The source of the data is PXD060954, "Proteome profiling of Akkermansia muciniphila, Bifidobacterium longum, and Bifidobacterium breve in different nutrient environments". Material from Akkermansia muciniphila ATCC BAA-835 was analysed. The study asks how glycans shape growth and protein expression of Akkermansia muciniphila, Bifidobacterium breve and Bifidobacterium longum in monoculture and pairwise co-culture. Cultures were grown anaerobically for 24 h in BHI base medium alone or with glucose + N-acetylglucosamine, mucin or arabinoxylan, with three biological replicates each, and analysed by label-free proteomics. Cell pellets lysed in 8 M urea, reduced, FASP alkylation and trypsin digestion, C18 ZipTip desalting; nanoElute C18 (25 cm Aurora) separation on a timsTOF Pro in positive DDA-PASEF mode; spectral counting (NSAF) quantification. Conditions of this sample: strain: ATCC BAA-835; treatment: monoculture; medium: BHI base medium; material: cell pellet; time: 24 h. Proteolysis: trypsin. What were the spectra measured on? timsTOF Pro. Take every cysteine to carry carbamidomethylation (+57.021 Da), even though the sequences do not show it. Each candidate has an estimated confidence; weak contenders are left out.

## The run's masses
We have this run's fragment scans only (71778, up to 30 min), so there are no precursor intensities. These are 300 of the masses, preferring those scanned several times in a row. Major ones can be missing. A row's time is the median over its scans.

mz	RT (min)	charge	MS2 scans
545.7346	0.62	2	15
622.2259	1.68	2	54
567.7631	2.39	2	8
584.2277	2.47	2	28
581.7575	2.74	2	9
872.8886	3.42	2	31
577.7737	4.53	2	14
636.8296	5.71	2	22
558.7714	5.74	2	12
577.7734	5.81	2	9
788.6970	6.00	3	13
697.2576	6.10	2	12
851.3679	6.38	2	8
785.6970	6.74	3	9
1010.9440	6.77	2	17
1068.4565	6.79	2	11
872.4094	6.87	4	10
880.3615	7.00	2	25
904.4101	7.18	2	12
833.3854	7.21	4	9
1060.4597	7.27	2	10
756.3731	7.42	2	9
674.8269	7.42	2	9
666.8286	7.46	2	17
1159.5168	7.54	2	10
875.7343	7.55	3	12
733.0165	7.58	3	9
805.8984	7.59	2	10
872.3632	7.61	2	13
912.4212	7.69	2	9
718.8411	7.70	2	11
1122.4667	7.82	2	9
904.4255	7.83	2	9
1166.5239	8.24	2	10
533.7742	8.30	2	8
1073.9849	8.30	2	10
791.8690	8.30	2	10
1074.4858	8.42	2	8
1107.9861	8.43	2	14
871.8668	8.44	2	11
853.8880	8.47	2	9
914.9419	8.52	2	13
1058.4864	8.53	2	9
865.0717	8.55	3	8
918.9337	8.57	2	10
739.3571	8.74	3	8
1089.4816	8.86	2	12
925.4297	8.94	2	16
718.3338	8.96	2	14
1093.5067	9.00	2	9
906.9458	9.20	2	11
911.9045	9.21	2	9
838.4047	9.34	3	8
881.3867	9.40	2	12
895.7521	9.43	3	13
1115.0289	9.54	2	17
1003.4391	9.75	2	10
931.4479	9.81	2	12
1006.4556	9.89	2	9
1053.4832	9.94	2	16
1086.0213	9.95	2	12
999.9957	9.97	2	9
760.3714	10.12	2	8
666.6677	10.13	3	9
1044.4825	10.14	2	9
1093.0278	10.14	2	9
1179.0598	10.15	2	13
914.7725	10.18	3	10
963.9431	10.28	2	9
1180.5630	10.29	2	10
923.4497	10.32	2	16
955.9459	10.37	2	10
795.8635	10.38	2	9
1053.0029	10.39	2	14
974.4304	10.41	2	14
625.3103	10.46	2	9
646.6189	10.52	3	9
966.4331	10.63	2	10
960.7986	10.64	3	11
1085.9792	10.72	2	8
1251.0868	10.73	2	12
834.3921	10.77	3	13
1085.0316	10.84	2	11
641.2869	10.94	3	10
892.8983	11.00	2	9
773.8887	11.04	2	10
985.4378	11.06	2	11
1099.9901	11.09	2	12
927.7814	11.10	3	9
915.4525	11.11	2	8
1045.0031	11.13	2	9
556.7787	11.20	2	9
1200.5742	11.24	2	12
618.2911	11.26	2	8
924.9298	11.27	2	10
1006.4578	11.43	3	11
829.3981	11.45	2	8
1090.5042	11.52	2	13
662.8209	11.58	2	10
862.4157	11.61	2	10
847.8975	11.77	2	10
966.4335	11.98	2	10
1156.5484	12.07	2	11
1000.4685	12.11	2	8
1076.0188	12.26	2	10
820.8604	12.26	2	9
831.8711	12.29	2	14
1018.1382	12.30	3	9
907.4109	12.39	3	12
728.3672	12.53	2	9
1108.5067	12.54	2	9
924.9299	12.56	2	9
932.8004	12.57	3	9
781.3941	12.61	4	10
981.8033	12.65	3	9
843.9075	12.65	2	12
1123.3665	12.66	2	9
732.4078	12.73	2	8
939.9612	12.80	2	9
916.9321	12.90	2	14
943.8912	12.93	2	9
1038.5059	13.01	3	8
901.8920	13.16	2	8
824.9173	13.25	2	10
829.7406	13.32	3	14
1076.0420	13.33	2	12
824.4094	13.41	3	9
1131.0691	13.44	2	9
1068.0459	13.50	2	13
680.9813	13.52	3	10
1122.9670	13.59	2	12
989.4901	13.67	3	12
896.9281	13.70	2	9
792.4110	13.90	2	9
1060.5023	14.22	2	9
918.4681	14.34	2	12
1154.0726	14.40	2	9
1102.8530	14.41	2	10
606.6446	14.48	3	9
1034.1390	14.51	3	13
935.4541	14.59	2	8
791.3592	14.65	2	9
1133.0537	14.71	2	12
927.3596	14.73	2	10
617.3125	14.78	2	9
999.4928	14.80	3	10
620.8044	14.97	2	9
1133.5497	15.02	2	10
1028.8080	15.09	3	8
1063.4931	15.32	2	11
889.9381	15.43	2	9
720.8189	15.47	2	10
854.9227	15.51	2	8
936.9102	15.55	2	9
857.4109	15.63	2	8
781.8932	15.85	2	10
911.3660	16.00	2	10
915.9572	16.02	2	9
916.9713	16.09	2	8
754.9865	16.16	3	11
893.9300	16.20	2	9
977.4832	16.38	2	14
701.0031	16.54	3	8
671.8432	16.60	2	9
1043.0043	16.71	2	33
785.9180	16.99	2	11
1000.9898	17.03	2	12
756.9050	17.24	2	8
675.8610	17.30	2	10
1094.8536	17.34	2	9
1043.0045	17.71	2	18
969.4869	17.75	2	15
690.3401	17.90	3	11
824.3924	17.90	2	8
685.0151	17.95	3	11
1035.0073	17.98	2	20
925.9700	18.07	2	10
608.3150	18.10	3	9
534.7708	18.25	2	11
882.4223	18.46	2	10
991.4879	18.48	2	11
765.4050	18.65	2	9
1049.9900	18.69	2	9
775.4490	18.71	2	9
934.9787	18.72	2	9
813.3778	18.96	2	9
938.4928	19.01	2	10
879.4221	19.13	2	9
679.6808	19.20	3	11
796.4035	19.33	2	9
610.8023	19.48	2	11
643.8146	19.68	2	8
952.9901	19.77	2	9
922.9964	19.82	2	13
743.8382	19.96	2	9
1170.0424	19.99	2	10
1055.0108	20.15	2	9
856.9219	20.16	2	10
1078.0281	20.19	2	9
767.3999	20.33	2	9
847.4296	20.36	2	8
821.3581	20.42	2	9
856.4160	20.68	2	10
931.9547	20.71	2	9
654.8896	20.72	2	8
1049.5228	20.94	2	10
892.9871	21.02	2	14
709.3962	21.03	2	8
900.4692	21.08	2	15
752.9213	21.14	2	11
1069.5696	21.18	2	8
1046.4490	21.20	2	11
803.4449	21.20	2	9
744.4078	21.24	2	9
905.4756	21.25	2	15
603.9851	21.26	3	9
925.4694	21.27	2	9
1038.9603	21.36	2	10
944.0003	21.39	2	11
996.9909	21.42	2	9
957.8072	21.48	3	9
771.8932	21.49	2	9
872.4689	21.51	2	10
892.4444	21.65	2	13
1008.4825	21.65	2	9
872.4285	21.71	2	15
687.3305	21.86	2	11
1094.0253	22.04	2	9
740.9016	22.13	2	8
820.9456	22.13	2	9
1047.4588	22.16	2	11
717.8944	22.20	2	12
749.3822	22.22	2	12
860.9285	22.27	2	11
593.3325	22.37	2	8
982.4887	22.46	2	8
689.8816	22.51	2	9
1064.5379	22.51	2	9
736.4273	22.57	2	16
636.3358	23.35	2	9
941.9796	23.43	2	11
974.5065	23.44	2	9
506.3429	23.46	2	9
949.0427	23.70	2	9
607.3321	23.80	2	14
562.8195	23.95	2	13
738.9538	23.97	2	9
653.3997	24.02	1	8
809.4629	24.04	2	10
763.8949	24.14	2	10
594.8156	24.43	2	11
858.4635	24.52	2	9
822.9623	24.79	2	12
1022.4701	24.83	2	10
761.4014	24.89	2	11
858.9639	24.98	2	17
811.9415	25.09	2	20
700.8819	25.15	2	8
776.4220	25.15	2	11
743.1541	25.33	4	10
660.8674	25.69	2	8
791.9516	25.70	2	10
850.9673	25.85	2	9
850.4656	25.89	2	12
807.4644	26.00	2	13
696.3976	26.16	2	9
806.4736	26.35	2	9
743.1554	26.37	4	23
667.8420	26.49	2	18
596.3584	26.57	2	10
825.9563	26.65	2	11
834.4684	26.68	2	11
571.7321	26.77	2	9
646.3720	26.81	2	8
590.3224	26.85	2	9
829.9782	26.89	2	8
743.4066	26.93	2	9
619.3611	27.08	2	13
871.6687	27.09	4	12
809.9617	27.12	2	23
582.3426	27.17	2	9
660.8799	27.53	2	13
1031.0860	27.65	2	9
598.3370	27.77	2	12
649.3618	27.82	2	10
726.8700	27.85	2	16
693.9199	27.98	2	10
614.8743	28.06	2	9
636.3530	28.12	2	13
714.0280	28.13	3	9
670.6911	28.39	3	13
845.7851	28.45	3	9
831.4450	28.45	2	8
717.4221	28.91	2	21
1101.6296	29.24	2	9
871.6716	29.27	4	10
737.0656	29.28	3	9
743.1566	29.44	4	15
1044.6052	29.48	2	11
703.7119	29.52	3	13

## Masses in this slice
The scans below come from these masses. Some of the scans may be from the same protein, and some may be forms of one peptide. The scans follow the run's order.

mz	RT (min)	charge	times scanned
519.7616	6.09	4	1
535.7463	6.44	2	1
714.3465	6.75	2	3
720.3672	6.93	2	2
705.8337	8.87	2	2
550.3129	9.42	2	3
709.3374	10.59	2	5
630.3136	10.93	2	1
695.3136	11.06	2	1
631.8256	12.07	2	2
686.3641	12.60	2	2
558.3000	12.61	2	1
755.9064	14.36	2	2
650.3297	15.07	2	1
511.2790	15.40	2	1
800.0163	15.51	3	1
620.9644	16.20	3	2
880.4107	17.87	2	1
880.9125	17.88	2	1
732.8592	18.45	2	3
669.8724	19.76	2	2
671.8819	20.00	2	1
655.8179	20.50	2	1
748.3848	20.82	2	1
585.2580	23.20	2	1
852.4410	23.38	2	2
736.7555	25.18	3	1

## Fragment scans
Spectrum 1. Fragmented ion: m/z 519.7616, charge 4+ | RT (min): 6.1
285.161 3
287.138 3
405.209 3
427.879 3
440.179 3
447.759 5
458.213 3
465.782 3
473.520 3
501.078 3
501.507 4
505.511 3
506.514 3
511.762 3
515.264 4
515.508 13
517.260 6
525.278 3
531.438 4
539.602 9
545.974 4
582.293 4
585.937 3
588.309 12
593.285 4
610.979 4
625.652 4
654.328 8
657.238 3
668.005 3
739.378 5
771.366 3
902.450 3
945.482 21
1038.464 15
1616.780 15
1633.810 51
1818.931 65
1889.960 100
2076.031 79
ID: unidentified

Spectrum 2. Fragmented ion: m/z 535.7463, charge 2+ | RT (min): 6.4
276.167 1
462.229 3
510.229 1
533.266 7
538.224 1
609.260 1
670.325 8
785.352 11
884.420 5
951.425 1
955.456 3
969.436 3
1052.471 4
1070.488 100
ID: none found

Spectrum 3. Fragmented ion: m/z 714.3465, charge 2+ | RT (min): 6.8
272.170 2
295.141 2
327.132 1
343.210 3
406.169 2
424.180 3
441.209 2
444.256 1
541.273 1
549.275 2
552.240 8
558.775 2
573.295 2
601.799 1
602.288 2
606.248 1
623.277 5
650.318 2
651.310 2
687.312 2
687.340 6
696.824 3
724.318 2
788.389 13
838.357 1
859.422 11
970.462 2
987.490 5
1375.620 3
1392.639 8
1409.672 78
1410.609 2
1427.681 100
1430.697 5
ID: QPSQQATNETAPR (0.99)
Protein: DNA ligase (ligA, B2UL69)
Assigned peaks: y2+ 272.170, b3-H2O+ 295.141, y3+ 343.210, b4-NH3+ 424.180, b4+ 441.209, y4+ 444.256, y10-H2O++ 549.275, b5-NH3+ 552.240, y5+ 573.295, y11++ 601.799, b6-NH3+ 623.277, y12++ 650.318, y6+ 687.340, b7-NH3+ 724.318, y7+ 788.389, b8-NH3+ 838.357, y8+ 859.422, y9-NH3+ 970.462, y9+ 987.490, parent+ 1427.681

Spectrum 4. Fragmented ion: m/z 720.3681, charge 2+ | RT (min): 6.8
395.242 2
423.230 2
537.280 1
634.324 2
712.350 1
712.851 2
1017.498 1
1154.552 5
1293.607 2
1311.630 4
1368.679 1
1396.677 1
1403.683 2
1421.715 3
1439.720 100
ID: ATLHNQDEIDRK (0.90)
Protein: DNA ligase (ligA, B2UL69)
Assigned peaks: a4+ 395.242, b4+ 423.230, b5+ 537.280, y10++ 634.324, y8+ 1017.498, y9+ 1154.552, b11+ 1293.607, y11+ 1368.679, parent+ 1439.720

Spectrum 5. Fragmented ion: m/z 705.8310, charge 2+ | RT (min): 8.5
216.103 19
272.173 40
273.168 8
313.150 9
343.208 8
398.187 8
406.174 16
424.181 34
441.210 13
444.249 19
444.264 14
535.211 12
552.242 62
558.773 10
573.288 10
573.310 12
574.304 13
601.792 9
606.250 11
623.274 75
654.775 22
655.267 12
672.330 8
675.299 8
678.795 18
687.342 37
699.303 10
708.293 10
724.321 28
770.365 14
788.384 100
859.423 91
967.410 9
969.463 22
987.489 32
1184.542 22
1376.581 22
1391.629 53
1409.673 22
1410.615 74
Against scan 3, the neutral mass is about 17.03 Da lighter. The peaks in common include that scan's y3+, y4+, y5+, y6+, y7+, y8+, y9+ and y11++. Moved by the same mass: that scan's b4+ to 424.181.
ID: [Gln->pyro-Glu]-QPSQQATNETAPR (0.99)
Protein: DNA ligase (ligA, B2UL69)
Assigned peaks: y2+ 272.173, PSQ internal 313.150, y3+ 343.208, b4-H2O+ 406.174, b4+ 424.181, PSQQ internal 441.210, y4+ 444.264, b5-NH3+ 535.211, b5+ 552.242, y5+ 573.310, y11++ 601.792, b6-NH3+ 606.250, b6+ 623.274, y6+ 687.342, b7+ 724.321, y7-H2O+ 770.365, y7+ 788.384, y8+ 859.423, b9+ 967.410, y9-H2O+ 969.463, y9+ 987.489, y11-H2O+ 1184.542

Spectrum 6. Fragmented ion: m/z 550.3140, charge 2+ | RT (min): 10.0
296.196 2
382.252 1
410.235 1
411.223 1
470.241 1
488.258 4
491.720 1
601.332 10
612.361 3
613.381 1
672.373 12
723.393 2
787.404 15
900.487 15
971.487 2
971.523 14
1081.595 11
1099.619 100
ID: KALDALQNAR (0.99)
Protein: DNA ligase (ligA, B2UL69)
Assigned peaks: b3-NH3+ 296.196, b4-H2O+ 410.235, b4-NH3+ 411.223, y4+ 488.258, y5+ 601.332, b6+ 612.361, y6+ 672.373, b7-NH3+ 723.393, y7+ 787.404, y8+ 900.487, y9+ 971.523, parent+ 1099.619

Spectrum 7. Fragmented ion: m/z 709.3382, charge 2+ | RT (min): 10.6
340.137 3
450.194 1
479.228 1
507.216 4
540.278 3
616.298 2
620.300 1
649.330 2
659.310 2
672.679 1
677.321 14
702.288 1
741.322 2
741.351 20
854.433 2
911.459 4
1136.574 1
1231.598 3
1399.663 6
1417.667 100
ID: unidentified

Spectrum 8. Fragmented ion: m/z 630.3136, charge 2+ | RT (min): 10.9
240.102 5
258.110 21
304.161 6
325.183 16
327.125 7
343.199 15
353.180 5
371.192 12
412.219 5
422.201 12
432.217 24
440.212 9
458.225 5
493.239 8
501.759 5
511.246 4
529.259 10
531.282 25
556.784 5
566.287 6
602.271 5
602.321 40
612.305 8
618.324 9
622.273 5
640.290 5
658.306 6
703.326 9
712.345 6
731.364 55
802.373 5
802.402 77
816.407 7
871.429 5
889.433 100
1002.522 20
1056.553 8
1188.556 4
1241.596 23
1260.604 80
ID: EGALSAEAVQER (0.99)
Protein: DNA ligase (ligA, B2UL69)
Assigned peaks: b3-H2O+ 240.102, b3+ 258.110, y2+ 304.161, b4-H2O+ 353.180, b4+ 371.192, y3+ 432.217, b5-H2O+ 440.212, b5+ 458.225, y9++ 501.759, b6-H2O+ 511.246, b6+ 529.259, y4+ 531.282, y11-H2O++ 556.784, y5+ 602.321, b7-H2O+ 640.290, b7+ 658.306, y6+ 731.364, y7+ 802.402, y8-H2O+ 871.429, y8+ 889.433, y9+ 1002.522

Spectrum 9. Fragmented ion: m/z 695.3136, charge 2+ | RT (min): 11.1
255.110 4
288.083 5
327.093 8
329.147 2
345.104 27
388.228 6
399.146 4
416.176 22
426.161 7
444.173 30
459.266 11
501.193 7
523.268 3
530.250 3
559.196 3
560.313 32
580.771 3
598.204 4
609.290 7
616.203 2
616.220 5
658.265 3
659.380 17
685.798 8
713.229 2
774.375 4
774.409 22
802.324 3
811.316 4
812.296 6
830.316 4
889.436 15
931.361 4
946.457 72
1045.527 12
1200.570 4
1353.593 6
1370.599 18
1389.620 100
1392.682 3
ID: GDGDVGDDVTANVR (0.99)
Protein: DNA ligase (ligA, B2UL69)
Assigned peaks: DGD internal 288.083, b4-H2O+ 327.093, GDVG internal 329.147, b4+ 345.104, y3+ 388.228, a5+ 416.176, b5-H2O+ 426.161, b5+ 444.173, y4+ 459.266, b6+ 501.193, y10++ 523.268, y5+ 560.313, b7-H2O+ 598.204, y12++ 609.290, b7+ 616.220, y6+ 659.380, b8-H2O+ 713.229, y7+ 774.409, a9+ 802.324, b9-H2O+ 812.296, b9+ 830.316, y8+ 889.436, b10+ 931.361, y9+ 946.457, y10+ 1045.527, parent+ 1389.620

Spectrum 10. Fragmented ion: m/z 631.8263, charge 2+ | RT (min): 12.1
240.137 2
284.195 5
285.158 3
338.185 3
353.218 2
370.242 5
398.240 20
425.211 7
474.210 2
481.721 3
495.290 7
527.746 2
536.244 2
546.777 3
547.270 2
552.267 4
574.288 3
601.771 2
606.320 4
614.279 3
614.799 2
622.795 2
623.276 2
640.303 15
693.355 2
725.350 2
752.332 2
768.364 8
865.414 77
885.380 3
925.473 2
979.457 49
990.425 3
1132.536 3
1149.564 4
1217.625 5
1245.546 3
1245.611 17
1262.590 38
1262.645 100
ID: LGINPQSQSYR (0.99)
Protein: DNA ligase (ligA, B2UL69)
Assigned peaks: b3+ 284.195, GIN internal 285.158, y2+ 338.185, a4+ 370.242, b4+ 398.240, y3+ 425.211, y8-NH3++ 481.721, b5+ 495.290, y4-NH3+ 536.244, y9++ 546.777, b6-NH3+ 606.320, y5-NH3+ 623.276, y5+ 640.303, b7-NH3+ 693.355, y6+ 768.364, y7+ 865.414, b9+ 925.473, y8+ 979.457, y10-NH3+ 1132.536, y10+ 1149.564, parent+ 1262.645

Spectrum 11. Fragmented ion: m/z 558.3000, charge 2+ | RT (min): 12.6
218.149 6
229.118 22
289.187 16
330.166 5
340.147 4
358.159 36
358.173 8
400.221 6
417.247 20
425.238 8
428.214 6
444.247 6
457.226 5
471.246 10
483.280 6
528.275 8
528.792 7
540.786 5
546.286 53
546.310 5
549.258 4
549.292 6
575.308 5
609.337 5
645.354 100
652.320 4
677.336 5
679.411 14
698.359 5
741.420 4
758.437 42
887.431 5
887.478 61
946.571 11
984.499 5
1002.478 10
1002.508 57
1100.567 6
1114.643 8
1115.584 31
ID: LDELVEQAAK (0.99)
Protein: DNA ligase (ligA, B2UL69)
Assigned peaks: y2+ 218.149, b2+ 229.118, y3+ 289.187, a3+ 330.166, b3-H2O+ 340.147, b3+ 358.159, y4-NH3+ 400.221, y4+ 417.247, VEQA internal 428.214, y8++ 444.247, DELV internal 457.226, b4+ 471.246, y5-H2O+ 528.275, y5+ 546.286, parent-H2O++ 549.292, y6+ 645.354, y7-NH3+ 741.420, y7+ 758.437, y8+ 887.478, y9-H2O+ 984.499, y9+ 1002.508, parent+ 1115.584

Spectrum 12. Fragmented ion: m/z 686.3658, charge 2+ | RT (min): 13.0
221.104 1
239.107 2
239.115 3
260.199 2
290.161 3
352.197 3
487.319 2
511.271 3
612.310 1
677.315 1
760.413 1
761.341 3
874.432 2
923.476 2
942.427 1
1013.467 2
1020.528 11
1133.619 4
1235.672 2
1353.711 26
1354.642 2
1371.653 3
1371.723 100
ID: HTLPYGTDGAVIK (0.99)
Protein: DNA ligase (ligA, B2UL69)
Assigned peaks: b2-H2O+ 221.104, b2+ 239.115, y2+ 260.199, b3+ 352.197, y5+ 487.319, b5+ 612.310, y8+ 760.413, y9+ 923.476, b9+ 942.427, b10+ 1013.467, y10+ 1020.528, y11+ 1133.619, parent+ 1371.723

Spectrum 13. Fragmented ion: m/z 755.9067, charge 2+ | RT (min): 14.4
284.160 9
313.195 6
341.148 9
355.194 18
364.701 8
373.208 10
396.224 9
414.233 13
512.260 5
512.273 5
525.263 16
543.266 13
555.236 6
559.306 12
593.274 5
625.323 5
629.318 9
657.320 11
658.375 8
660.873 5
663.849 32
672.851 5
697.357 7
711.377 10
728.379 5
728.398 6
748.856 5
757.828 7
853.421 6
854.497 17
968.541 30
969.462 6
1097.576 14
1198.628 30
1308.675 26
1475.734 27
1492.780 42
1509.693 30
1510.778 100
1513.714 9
ID: ALQTENVPVSVEPK (0.98)
Protein: DNA ligase (ligA, B2UL69)
Assigned peaks: PVS internal 284.160, y3-H2O+ 355.194, y3+ 373.208, b4-H2O+ 396.224, b4+ 414.233, PVSVE internal 512.273, b5-H2O+ 525.263, y5+ 559.306, b6+ 657.320, y6+ 658.375, y12++ 663.849, y13-H2O++ 711.377, y8+ 854.497, y9+ 968.541, y10+ 1097.576, y11+ 1198.628, y12-H2O+ 1308.675

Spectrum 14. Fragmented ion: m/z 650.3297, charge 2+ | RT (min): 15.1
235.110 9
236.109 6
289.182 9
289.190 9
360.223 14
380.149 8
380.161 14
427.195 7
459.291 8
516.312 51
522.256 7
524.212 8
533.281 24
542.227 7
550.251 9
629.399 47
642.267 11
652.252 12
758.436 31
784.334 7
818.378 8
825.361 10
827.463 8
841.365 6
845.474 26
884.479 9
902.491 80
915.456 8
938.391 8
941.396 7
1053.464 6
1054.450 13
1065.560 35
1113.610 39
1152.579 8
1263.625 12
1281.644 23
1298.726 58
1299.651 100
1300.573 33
ID: FSYGSEIGVAAAK (0.99)
Protein: DNA ligase (ligA, B2UL69)
Assigned peaks: b2+ 235.110, y3+ 289.190, y4+ 360.223, b3-H2O+ 380.161, y5+ 459.291, y6+ 516.312, b5-H2O+ 524.212, y11++ 533.281, b5+ 542.227, y7+ 629.399, y8+ 758.436, y9-H2O+ 827.463, b8+ 841.365, y9+ 845.474, y10-H2O+ 884.479, y10+ 902.491, y11+ 1065.560, y12+ 1152.579, parent+ 1299.651

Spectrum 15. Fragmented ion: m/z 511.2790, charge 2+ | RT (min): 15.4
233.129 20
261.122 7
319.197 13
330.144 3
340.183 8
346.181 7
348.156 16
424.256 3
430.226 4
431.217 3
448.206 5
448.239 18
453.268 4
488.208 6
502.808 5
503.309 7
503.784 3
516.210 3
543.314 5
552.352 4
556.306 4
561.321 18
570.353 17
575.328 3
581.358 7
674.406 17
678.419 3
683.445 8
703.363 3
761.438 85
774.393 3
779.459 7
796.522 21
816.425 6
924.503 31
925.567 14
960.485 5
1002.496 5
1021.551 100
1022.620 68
ID: PYSILEATK (0.99)
Protein: DNA ligase (ligA, B2UL69)
Assigned peaks: a2+ 233.129, b2+ 261.122, y3+ 319.197, b3-H2O+ 330.144, b3+ 348.156, y4-H2O+ 430.226, y4-NH3+ 431.217, y4+ 448.239, y5-H2O+ 543.314, b5-H2O+ 556.306, y5+ 561.321, y6+ 674.406, b6+ 703.363, y7+ 761.438, b7+ 774.393, y8+ 924.503, parent+ 1021.551

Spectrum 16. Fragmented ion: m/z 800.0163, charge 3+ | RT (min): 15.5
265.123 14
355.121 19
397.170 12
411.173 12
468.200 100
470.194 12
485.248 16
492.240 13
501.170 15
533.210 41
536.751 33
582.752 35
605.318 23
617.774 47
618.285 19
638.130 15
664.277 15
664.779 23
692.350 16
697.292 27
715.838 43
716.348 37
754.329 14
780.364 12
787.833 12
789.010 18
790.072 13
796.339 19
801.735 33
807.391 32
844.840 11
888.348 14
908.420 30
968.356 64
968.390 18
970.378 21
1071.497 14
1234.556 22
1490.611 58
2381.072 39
ID: HCGIPCNEPVYYTDSLESTR (0.99)
Protein: DNA ligase (ligA, B2UL69)
Assigned peaks: b3+ 355.121, b4+ 468.200, y4+ 492.240, PCNE internal 501.170, b9++ 533.210, b10++ 582.752, y5+ 605.318, y10++ 617.774, b11++ 664.277, b11++ iso1 664.779, y6+ 692.350, PCNEPV internal 697.292, y12++ 715.838, y19+++ 754.329, y13++ 780.364, b13-NH3++ 787.833, b13++ 796.339, y7+ 807.391, b14-H2O++ 844.840, b15-H2O++ 888.348, y8+ 908.420, b8+ 968.356, y9+ 1071.497, y10+ 1234.556, b12+ 1490.611

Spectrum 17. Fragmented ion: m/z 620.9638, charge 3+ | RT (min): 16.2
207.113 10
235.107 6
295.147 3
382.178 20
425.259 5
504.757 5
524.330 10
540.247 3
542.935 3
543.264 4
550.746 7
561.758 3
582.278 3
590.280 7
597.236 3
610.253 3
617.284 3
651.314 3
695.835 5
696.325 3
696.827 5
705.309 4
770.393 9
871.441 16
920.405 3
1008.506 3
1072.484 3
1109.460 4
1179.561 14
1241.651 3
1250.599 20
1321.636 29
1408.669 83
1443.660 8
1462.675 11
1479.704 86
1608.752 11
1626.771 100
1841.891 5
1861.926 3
ID: SFFASAAGNHTMDVLHR (0.99)
Protein: DNA ligase (ligA, B2UL69)
Assigned peaks: a2+ 207.113, b2+ 235.107, y2-NH3+ 295.147, b3+ 382.178, y3+ 425.259, y8++ 504.757, y4+ 524.330, b5+ 540.247, y10++ 590.280, y11-NH3++ 617.284, y13-H2O++ 695.835, y13-NH3++ 696.325, y6+ 770.393, y7+ 871.441, y8+ 1008.506, y10+ 1179.561, y11+ 1250.599, y12+ 1321.636, y13+ 1408.669, y14-NH3+ 1462.675, y14+ 1479.704, y15-H2O+ 1608.752, y15+ 1626.771

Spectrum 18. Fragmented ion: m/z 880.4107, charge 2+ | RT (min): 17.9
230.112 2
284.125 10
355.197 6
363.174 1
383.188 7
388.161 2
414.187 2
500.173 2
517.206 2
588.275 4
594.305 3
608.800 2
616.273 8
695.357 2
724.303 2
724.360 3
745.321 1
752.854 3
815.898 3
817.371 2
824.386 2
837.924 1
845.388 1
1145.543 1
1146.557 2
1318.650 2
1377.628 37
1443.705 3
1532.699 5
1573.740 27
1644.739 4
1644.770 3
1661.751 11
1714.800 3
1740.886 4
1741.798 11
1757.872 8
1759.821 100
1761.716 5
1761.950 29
ID: DAPVPDEELAEFYHK (0.90)
Protein: DNA ligase (ligA, B2UL69)
Assigned peaks: b3+ 284.125, a4+ 355.197, b4+ 383.188, y4+ 594.305, b7+ 724.303, y11+ 1377.628, y13+ 1573.740, y14+ 1644.770

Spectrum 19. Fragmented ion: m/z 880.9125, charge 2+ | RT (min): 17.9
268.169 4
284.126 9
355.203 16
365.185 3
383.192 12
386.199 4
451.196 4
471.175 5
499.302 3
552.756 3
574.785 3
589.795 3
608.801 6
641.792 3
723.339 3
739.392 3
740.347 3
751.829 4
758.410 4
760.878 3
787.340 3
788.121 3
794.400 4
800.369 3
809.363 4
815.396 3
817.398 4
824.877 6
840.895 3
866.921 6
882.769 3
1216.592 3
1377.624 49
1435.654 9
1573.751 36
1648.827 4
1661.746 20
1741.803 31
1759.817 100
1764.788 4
ID: DAPVPDEELAEFYHK selected as M+1 (0.40)
Protein: DNA ligase (ligA, B2UL69), if the peptide is right
Assigned peaks: b3+ 284.126, b4-H2O+ 365.185, b4+ 383.192, y5+ 723.339, y11+ 1377.624, y13+ 1573.751, parent+ 1759.817

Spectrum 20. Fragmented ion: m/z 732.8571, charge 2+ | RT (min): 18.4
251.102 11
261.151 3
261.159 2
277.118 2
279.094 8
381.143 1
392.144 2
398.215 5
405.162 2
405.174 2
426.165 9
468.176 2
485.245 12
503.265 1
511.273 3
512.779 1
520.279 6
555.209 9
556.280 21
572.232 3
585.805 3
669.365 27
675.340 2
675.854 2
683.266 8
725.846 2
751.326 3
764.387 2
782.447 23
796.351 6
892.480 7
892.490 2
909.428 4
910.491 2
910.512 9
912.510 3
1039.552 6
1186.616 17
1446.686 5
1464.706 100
ID: DYFEQLIASHGGK (0.99)
Protein: DNA ligase (ligA, B2UL69)
Assigned peaks: a2+ 251.102, y3+ 261.159, FE internal 277.118, b2+ 279.094, y4+ 398.215, FEQ internal 405.174, b3+ 426.165, y5+ 485.245, y10-H2O++ 511.273, y10++ 520.279, b4+ 555.209, y6+ 556.280, y7+ 669.365, y12++ 675.340, b5+ 683.266, y8+ 782.447, b6+ 796.351, y9-H2O+ 892.490, b7+ 909.428, y9+ 910.512, y10+ 1039.552, y11+ 1186.616, parent+ 1464.706

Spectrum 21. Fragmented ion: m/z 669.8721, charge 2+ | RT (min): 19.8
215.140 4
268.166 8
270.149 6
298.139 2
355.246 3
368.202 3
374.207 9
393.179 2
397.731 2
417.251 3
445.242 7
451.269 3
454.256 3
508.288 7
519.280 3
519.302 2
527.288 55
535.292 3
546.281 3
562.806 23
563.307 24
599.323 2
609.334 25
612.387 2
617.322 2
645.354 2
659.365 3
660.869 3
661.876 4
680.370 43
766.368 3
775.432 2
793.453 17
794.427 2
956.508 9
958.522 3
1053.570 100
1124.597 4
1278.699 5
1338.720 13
ID: LTAPYLATGYLR (0.99)
Protein: DNA ligase (ligA, B2UL69)
Assigned peaks: b2+ 215.140, b3-H2O+ 268.166, PYL internal 374.207, APYL internal 445.242, y3+ 451.269, y4+ 508.288, y9++ 527.288, y10++ 562.806, y10++ iso1 563.307, y5+ 609.334, b6+ 659.365, parent-H2O++ 660.869, y6+ 680.370, y7-H2O+ 775.432, y7+ 793.453, y8+ 956.508, y9+ 1053.570, y10+ 1124.597

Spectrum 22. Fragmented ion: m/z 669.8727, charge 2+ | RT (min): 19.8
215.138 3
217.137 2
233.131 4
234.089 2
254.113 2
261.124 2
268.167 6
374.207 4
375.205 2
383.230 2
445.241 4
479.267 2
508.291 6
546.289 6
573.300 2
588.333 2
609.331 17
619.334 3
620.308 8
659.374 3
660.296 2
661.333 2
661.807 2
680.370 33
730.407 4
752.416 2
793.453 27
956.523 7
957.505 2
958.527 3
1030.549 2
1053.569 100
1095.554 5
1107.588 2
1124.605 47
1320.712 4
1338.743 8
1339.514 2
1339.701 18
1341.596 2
The same precursor as scan 21 and at about the same time. Recurring here: that scan's b6+, y4+, y5+, y6+, y7+, y8+, y9+ and y10+.
ID: LTAPYLATGYLR (0.99)
Protein: DNA ligase (ligA, B2UL69)
Assigned peaks: b2+ 215.138, PY internal 261.124, b3-H2O+ 268.167, PYL internal 374.207, b4+ 383.230, APYL internal 445.241, y4+ 508.291, b5+ 546.289, y5+ 609.331, b6+ 659.374, y6+ 680.370, b7+ 730.407, y7+ 793.453, y8+ 956.523, y9+ 1053.569, y10-NH3+ 1107.588, y10+ 1124.605, parent+ 1338.743

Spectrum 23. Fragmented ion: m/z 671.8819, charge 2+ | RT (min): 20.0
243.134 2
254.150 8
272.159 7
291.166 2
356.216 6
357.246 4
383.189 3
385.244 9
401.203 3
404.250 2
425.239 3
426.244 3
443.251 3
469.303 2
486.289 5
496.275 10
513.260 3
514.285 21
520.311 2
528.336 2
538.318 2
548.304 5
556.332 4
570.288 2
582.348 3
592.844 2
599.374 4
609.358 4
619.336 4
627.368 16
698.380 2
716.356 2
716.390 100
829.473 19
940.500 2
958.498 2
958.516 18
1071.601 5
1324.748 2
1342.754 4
ID: ASLLEIPAGSLSGK (0.99)
Protein: DNA ligase (ligA, B2UL69)
Assigned peaks: LE internal 243.134, b3-H2O+ 254.150, b3+ 272.159, y3+ 291.166, LLE internal 356.216, a4+ 357.246, b4+ 385.244, y4+ 404.250, SLLE internal 443.251, LLEI internal 469.303, a5+ 486.289, b5-H2O+ 496.275, b5+ 514.285, y6+ 548.304, y12++ 592.844, a6+ 599.374, b6-H2O+ 609.358, y7+ 619.336, b6+ 627.368, y8-H2O+ 698.380, y8+ 716.390, y9+ 829.473, y10-H2O+ 940.500, y10+ 958.516, y11+ 1071.601, parent+ 1342.754

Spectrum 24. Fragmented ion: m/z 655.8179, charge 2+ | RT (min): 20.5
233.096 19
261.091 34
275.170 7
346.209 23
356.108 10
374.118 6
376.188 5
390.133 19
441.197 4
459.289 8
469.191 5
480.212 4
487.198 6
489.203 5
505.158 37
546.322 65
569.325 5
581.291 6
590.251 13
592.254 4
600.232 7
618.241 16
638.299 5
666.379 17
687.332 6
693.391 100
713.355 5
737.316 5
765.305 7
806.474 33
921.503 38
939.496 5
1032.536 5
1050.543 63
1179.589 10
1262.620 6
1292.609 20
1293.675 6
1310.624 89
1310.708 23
ID: MEEDLFSLAAGK (0.99)
Protein: DNA ligase (ligA, B2UL69)
Assigned peaks: a2+ 233.096, b2+ 261.091, y3+ 275.170, y4+ 346.209, EED-H2O internal 356.108, EED internal 374.118, DLF internal 376.188, b3+ 390.133, y5+ 459.289, EEDL internal 487.198, b4+ 505.158, y6+ 546.322, y11-H2O++ 581.291, a5+ 590.251, b5-H2O+ 600.232, b5+ 618.241, y7+ 693.391, a6+ 737.316, b6+ 765.305, y8+ 806.474, y9+ 921.503, y10-H2O+ 1032.536, y10+ 1050.543, y11+ 1179.589, parent+ 1310.624

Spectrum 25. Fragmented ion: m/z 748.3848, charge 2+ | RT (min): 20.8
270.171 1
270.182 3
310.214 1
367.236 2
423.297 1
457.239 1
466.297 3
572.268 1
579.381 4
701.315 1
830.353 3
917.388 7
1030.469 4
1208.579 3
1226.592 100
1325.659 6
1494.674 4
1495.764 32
ID: LGVPVISEEDFYK (0.99)
Protein: DNA ligase (ligA, B2UL69)
Assigned peaks: b3+ 270.182, PVI internal 310.214, b4+ 367.236, y3+ 457.239, b5+ 466.297, y4+ 572.268, b6+ 579.381, y5+ 701.315, y6+ 830.353, y7+ 917.388, y8+ 1030.469, y10-H2O+ 1208.579, y10+ 1226.592, y11+ 1325.659, parent+ 1495.764

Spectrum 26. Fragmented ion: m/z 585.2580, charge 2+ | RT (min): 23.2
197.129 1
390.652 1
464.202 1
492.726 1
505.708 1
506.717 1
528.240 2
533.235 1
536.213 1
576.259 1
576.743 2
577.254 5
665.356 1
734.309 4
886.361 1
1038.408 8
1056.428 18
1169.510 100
ID: no reliable match

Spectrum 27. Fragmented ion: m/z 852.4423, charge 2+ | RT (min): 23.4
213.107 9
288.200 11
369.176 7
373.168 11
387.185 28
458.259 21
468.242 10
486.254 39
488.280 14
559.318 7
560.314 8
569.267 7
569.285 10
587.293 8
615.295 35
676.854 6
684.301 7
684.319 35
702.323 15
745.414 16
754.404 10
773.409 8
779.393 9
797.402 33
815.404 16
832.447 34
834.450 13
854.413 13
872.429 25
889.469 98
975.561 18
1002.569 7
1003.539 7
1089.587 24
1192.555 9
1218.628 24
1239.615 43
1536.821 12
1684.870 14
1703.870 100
ID: SALDVESIGSSVAEALR (0.99)
Protein: DNA ligase (ligA, B2UL69)
Assigned peaks: y2+ 288.200, b4-H2O+ 369.176, b4+ 387.185, a5+ 458.259, b5-H2O+ 468.242, b5+ 486.254, y4+ 488.280, y5+ 559.318, b6+ 615.295, b7-H2O+ 684.319, b7+ 702.323, y7+ 745.414, y15++ 773.409, b8-H2O+ 797.402, b8+ 815.404, y8+ 832.447, b9-H2O+ 854.413, b9+ 872.429, y9+ 889.469, y11+ 1089.587, y12+ 1218.628, parent+ 1703.870

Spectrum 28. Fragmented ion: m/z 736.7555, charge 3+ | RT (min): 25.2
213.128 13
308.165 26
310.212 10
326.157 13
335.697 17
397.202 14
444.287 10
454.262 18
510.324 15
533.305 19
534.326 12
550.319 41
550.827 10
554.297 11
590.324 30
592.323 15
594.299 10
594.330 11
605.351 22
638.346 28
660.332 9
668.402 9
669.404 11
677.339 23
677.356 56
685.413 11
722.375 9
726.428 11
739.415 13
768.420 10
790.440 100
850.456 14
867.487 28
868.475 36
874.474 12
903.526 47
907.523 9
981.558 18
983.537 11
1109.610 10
ID: TGVLTPVAELQPVLLSGSTVAR (0.90)
Protein: DNA ligase (ligA, B2UL69)
Assigned peaks: PVL internal 310.212, b5-H2O+ 454.262, PVLLS internal 510.324, y5+ 533.305, y11++ 550.319, y6+ 590.324, y12-H2O++ 605.351, PVAELQ internal 638.346, y7-NH3+ 660.332, b7+ 668.402, y7+ 677.356, y8+ 790.440, b9-H2O+ 850.456, b9+ 868.475, y9+ 903.526, b10+ 981.558, b11+ 1109.610

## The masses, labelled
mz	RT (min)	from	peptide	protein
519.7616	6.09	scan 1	unlabelled	-
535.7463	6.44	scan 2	unlabelled	-
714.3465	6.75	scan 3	QPSQQATNETAPR	ligA
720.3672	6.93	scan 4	ATLHNQDEIDRK	ligA
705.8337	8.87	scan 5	[Gln->pyro-Glu]-QPSQQATNETAPR	ligA
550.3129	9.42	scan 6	KALDALQNAR	ligA
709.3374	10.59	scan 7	unlabelled	-
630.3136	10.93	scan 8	EGALSAEAVQER	ligA
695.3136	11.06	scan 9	GDGDVGDDVTANVR	ligA
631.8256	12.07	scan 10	LGINPQSQSYR	ligA
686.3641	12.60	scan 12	HTLPYGTDGAVIK	ligA
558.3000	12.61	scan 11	LDELVEQAAK	ligA
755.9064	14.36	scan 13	ALQTENVPVSVEPK	ligA
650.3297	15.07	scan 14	FSYGSEIGVAAAK	ligA
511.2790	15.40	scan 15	PYSILEATK	ligA
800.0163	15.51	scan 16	HCGIPCNEPVYYTDSLESTR	ligA
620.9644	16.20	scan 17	SFFASAAGNHTMDVLHR	ligA
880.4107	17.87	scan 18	DAPVPDEELAEFYHK	ligA
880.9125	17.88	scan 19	DAPVPDEELAEFYHK selected as M+1 (only a guess)	ligA, if the peptide is right
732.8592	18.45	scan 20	DYFEQLIASHGGK	ligA
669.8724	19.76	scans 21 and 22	LTAPYLATGYLR	ligA
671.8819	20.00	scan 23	ASLLEIPAGSLSGK	ligA
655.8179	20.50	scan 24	MEEDLFSLAAGK	ligA
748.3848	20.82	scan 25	LGVPVISEEDFYK	ligA
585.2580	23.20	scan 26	unlabelled	-
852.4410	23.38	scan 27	SALDVESIGSSVAEALR	ligA
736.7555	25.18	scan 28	TGVLTPVAELQPVLLSGSTVAR	ligA

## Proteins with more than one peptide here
- Scans 3, 4, 5, 6, 8, 9, 10, 11, 12, 13, 14, 15, 16, 17, 18, 20, 21, 22, 23, 24, 25, 27 and 28: 21 peptides of DNA ligase (ligA, B2UL69). These scans cover residues 1-25, 131-145, 149-162, 184-197, 293-312, 323-335, 379-412, 446-454, 495-511, 551-560, 606-615, 629-640, 651-662, 668-680, 684-725, 738-750 and 778-790 of its 794 residues. Scan 19 may belong here too.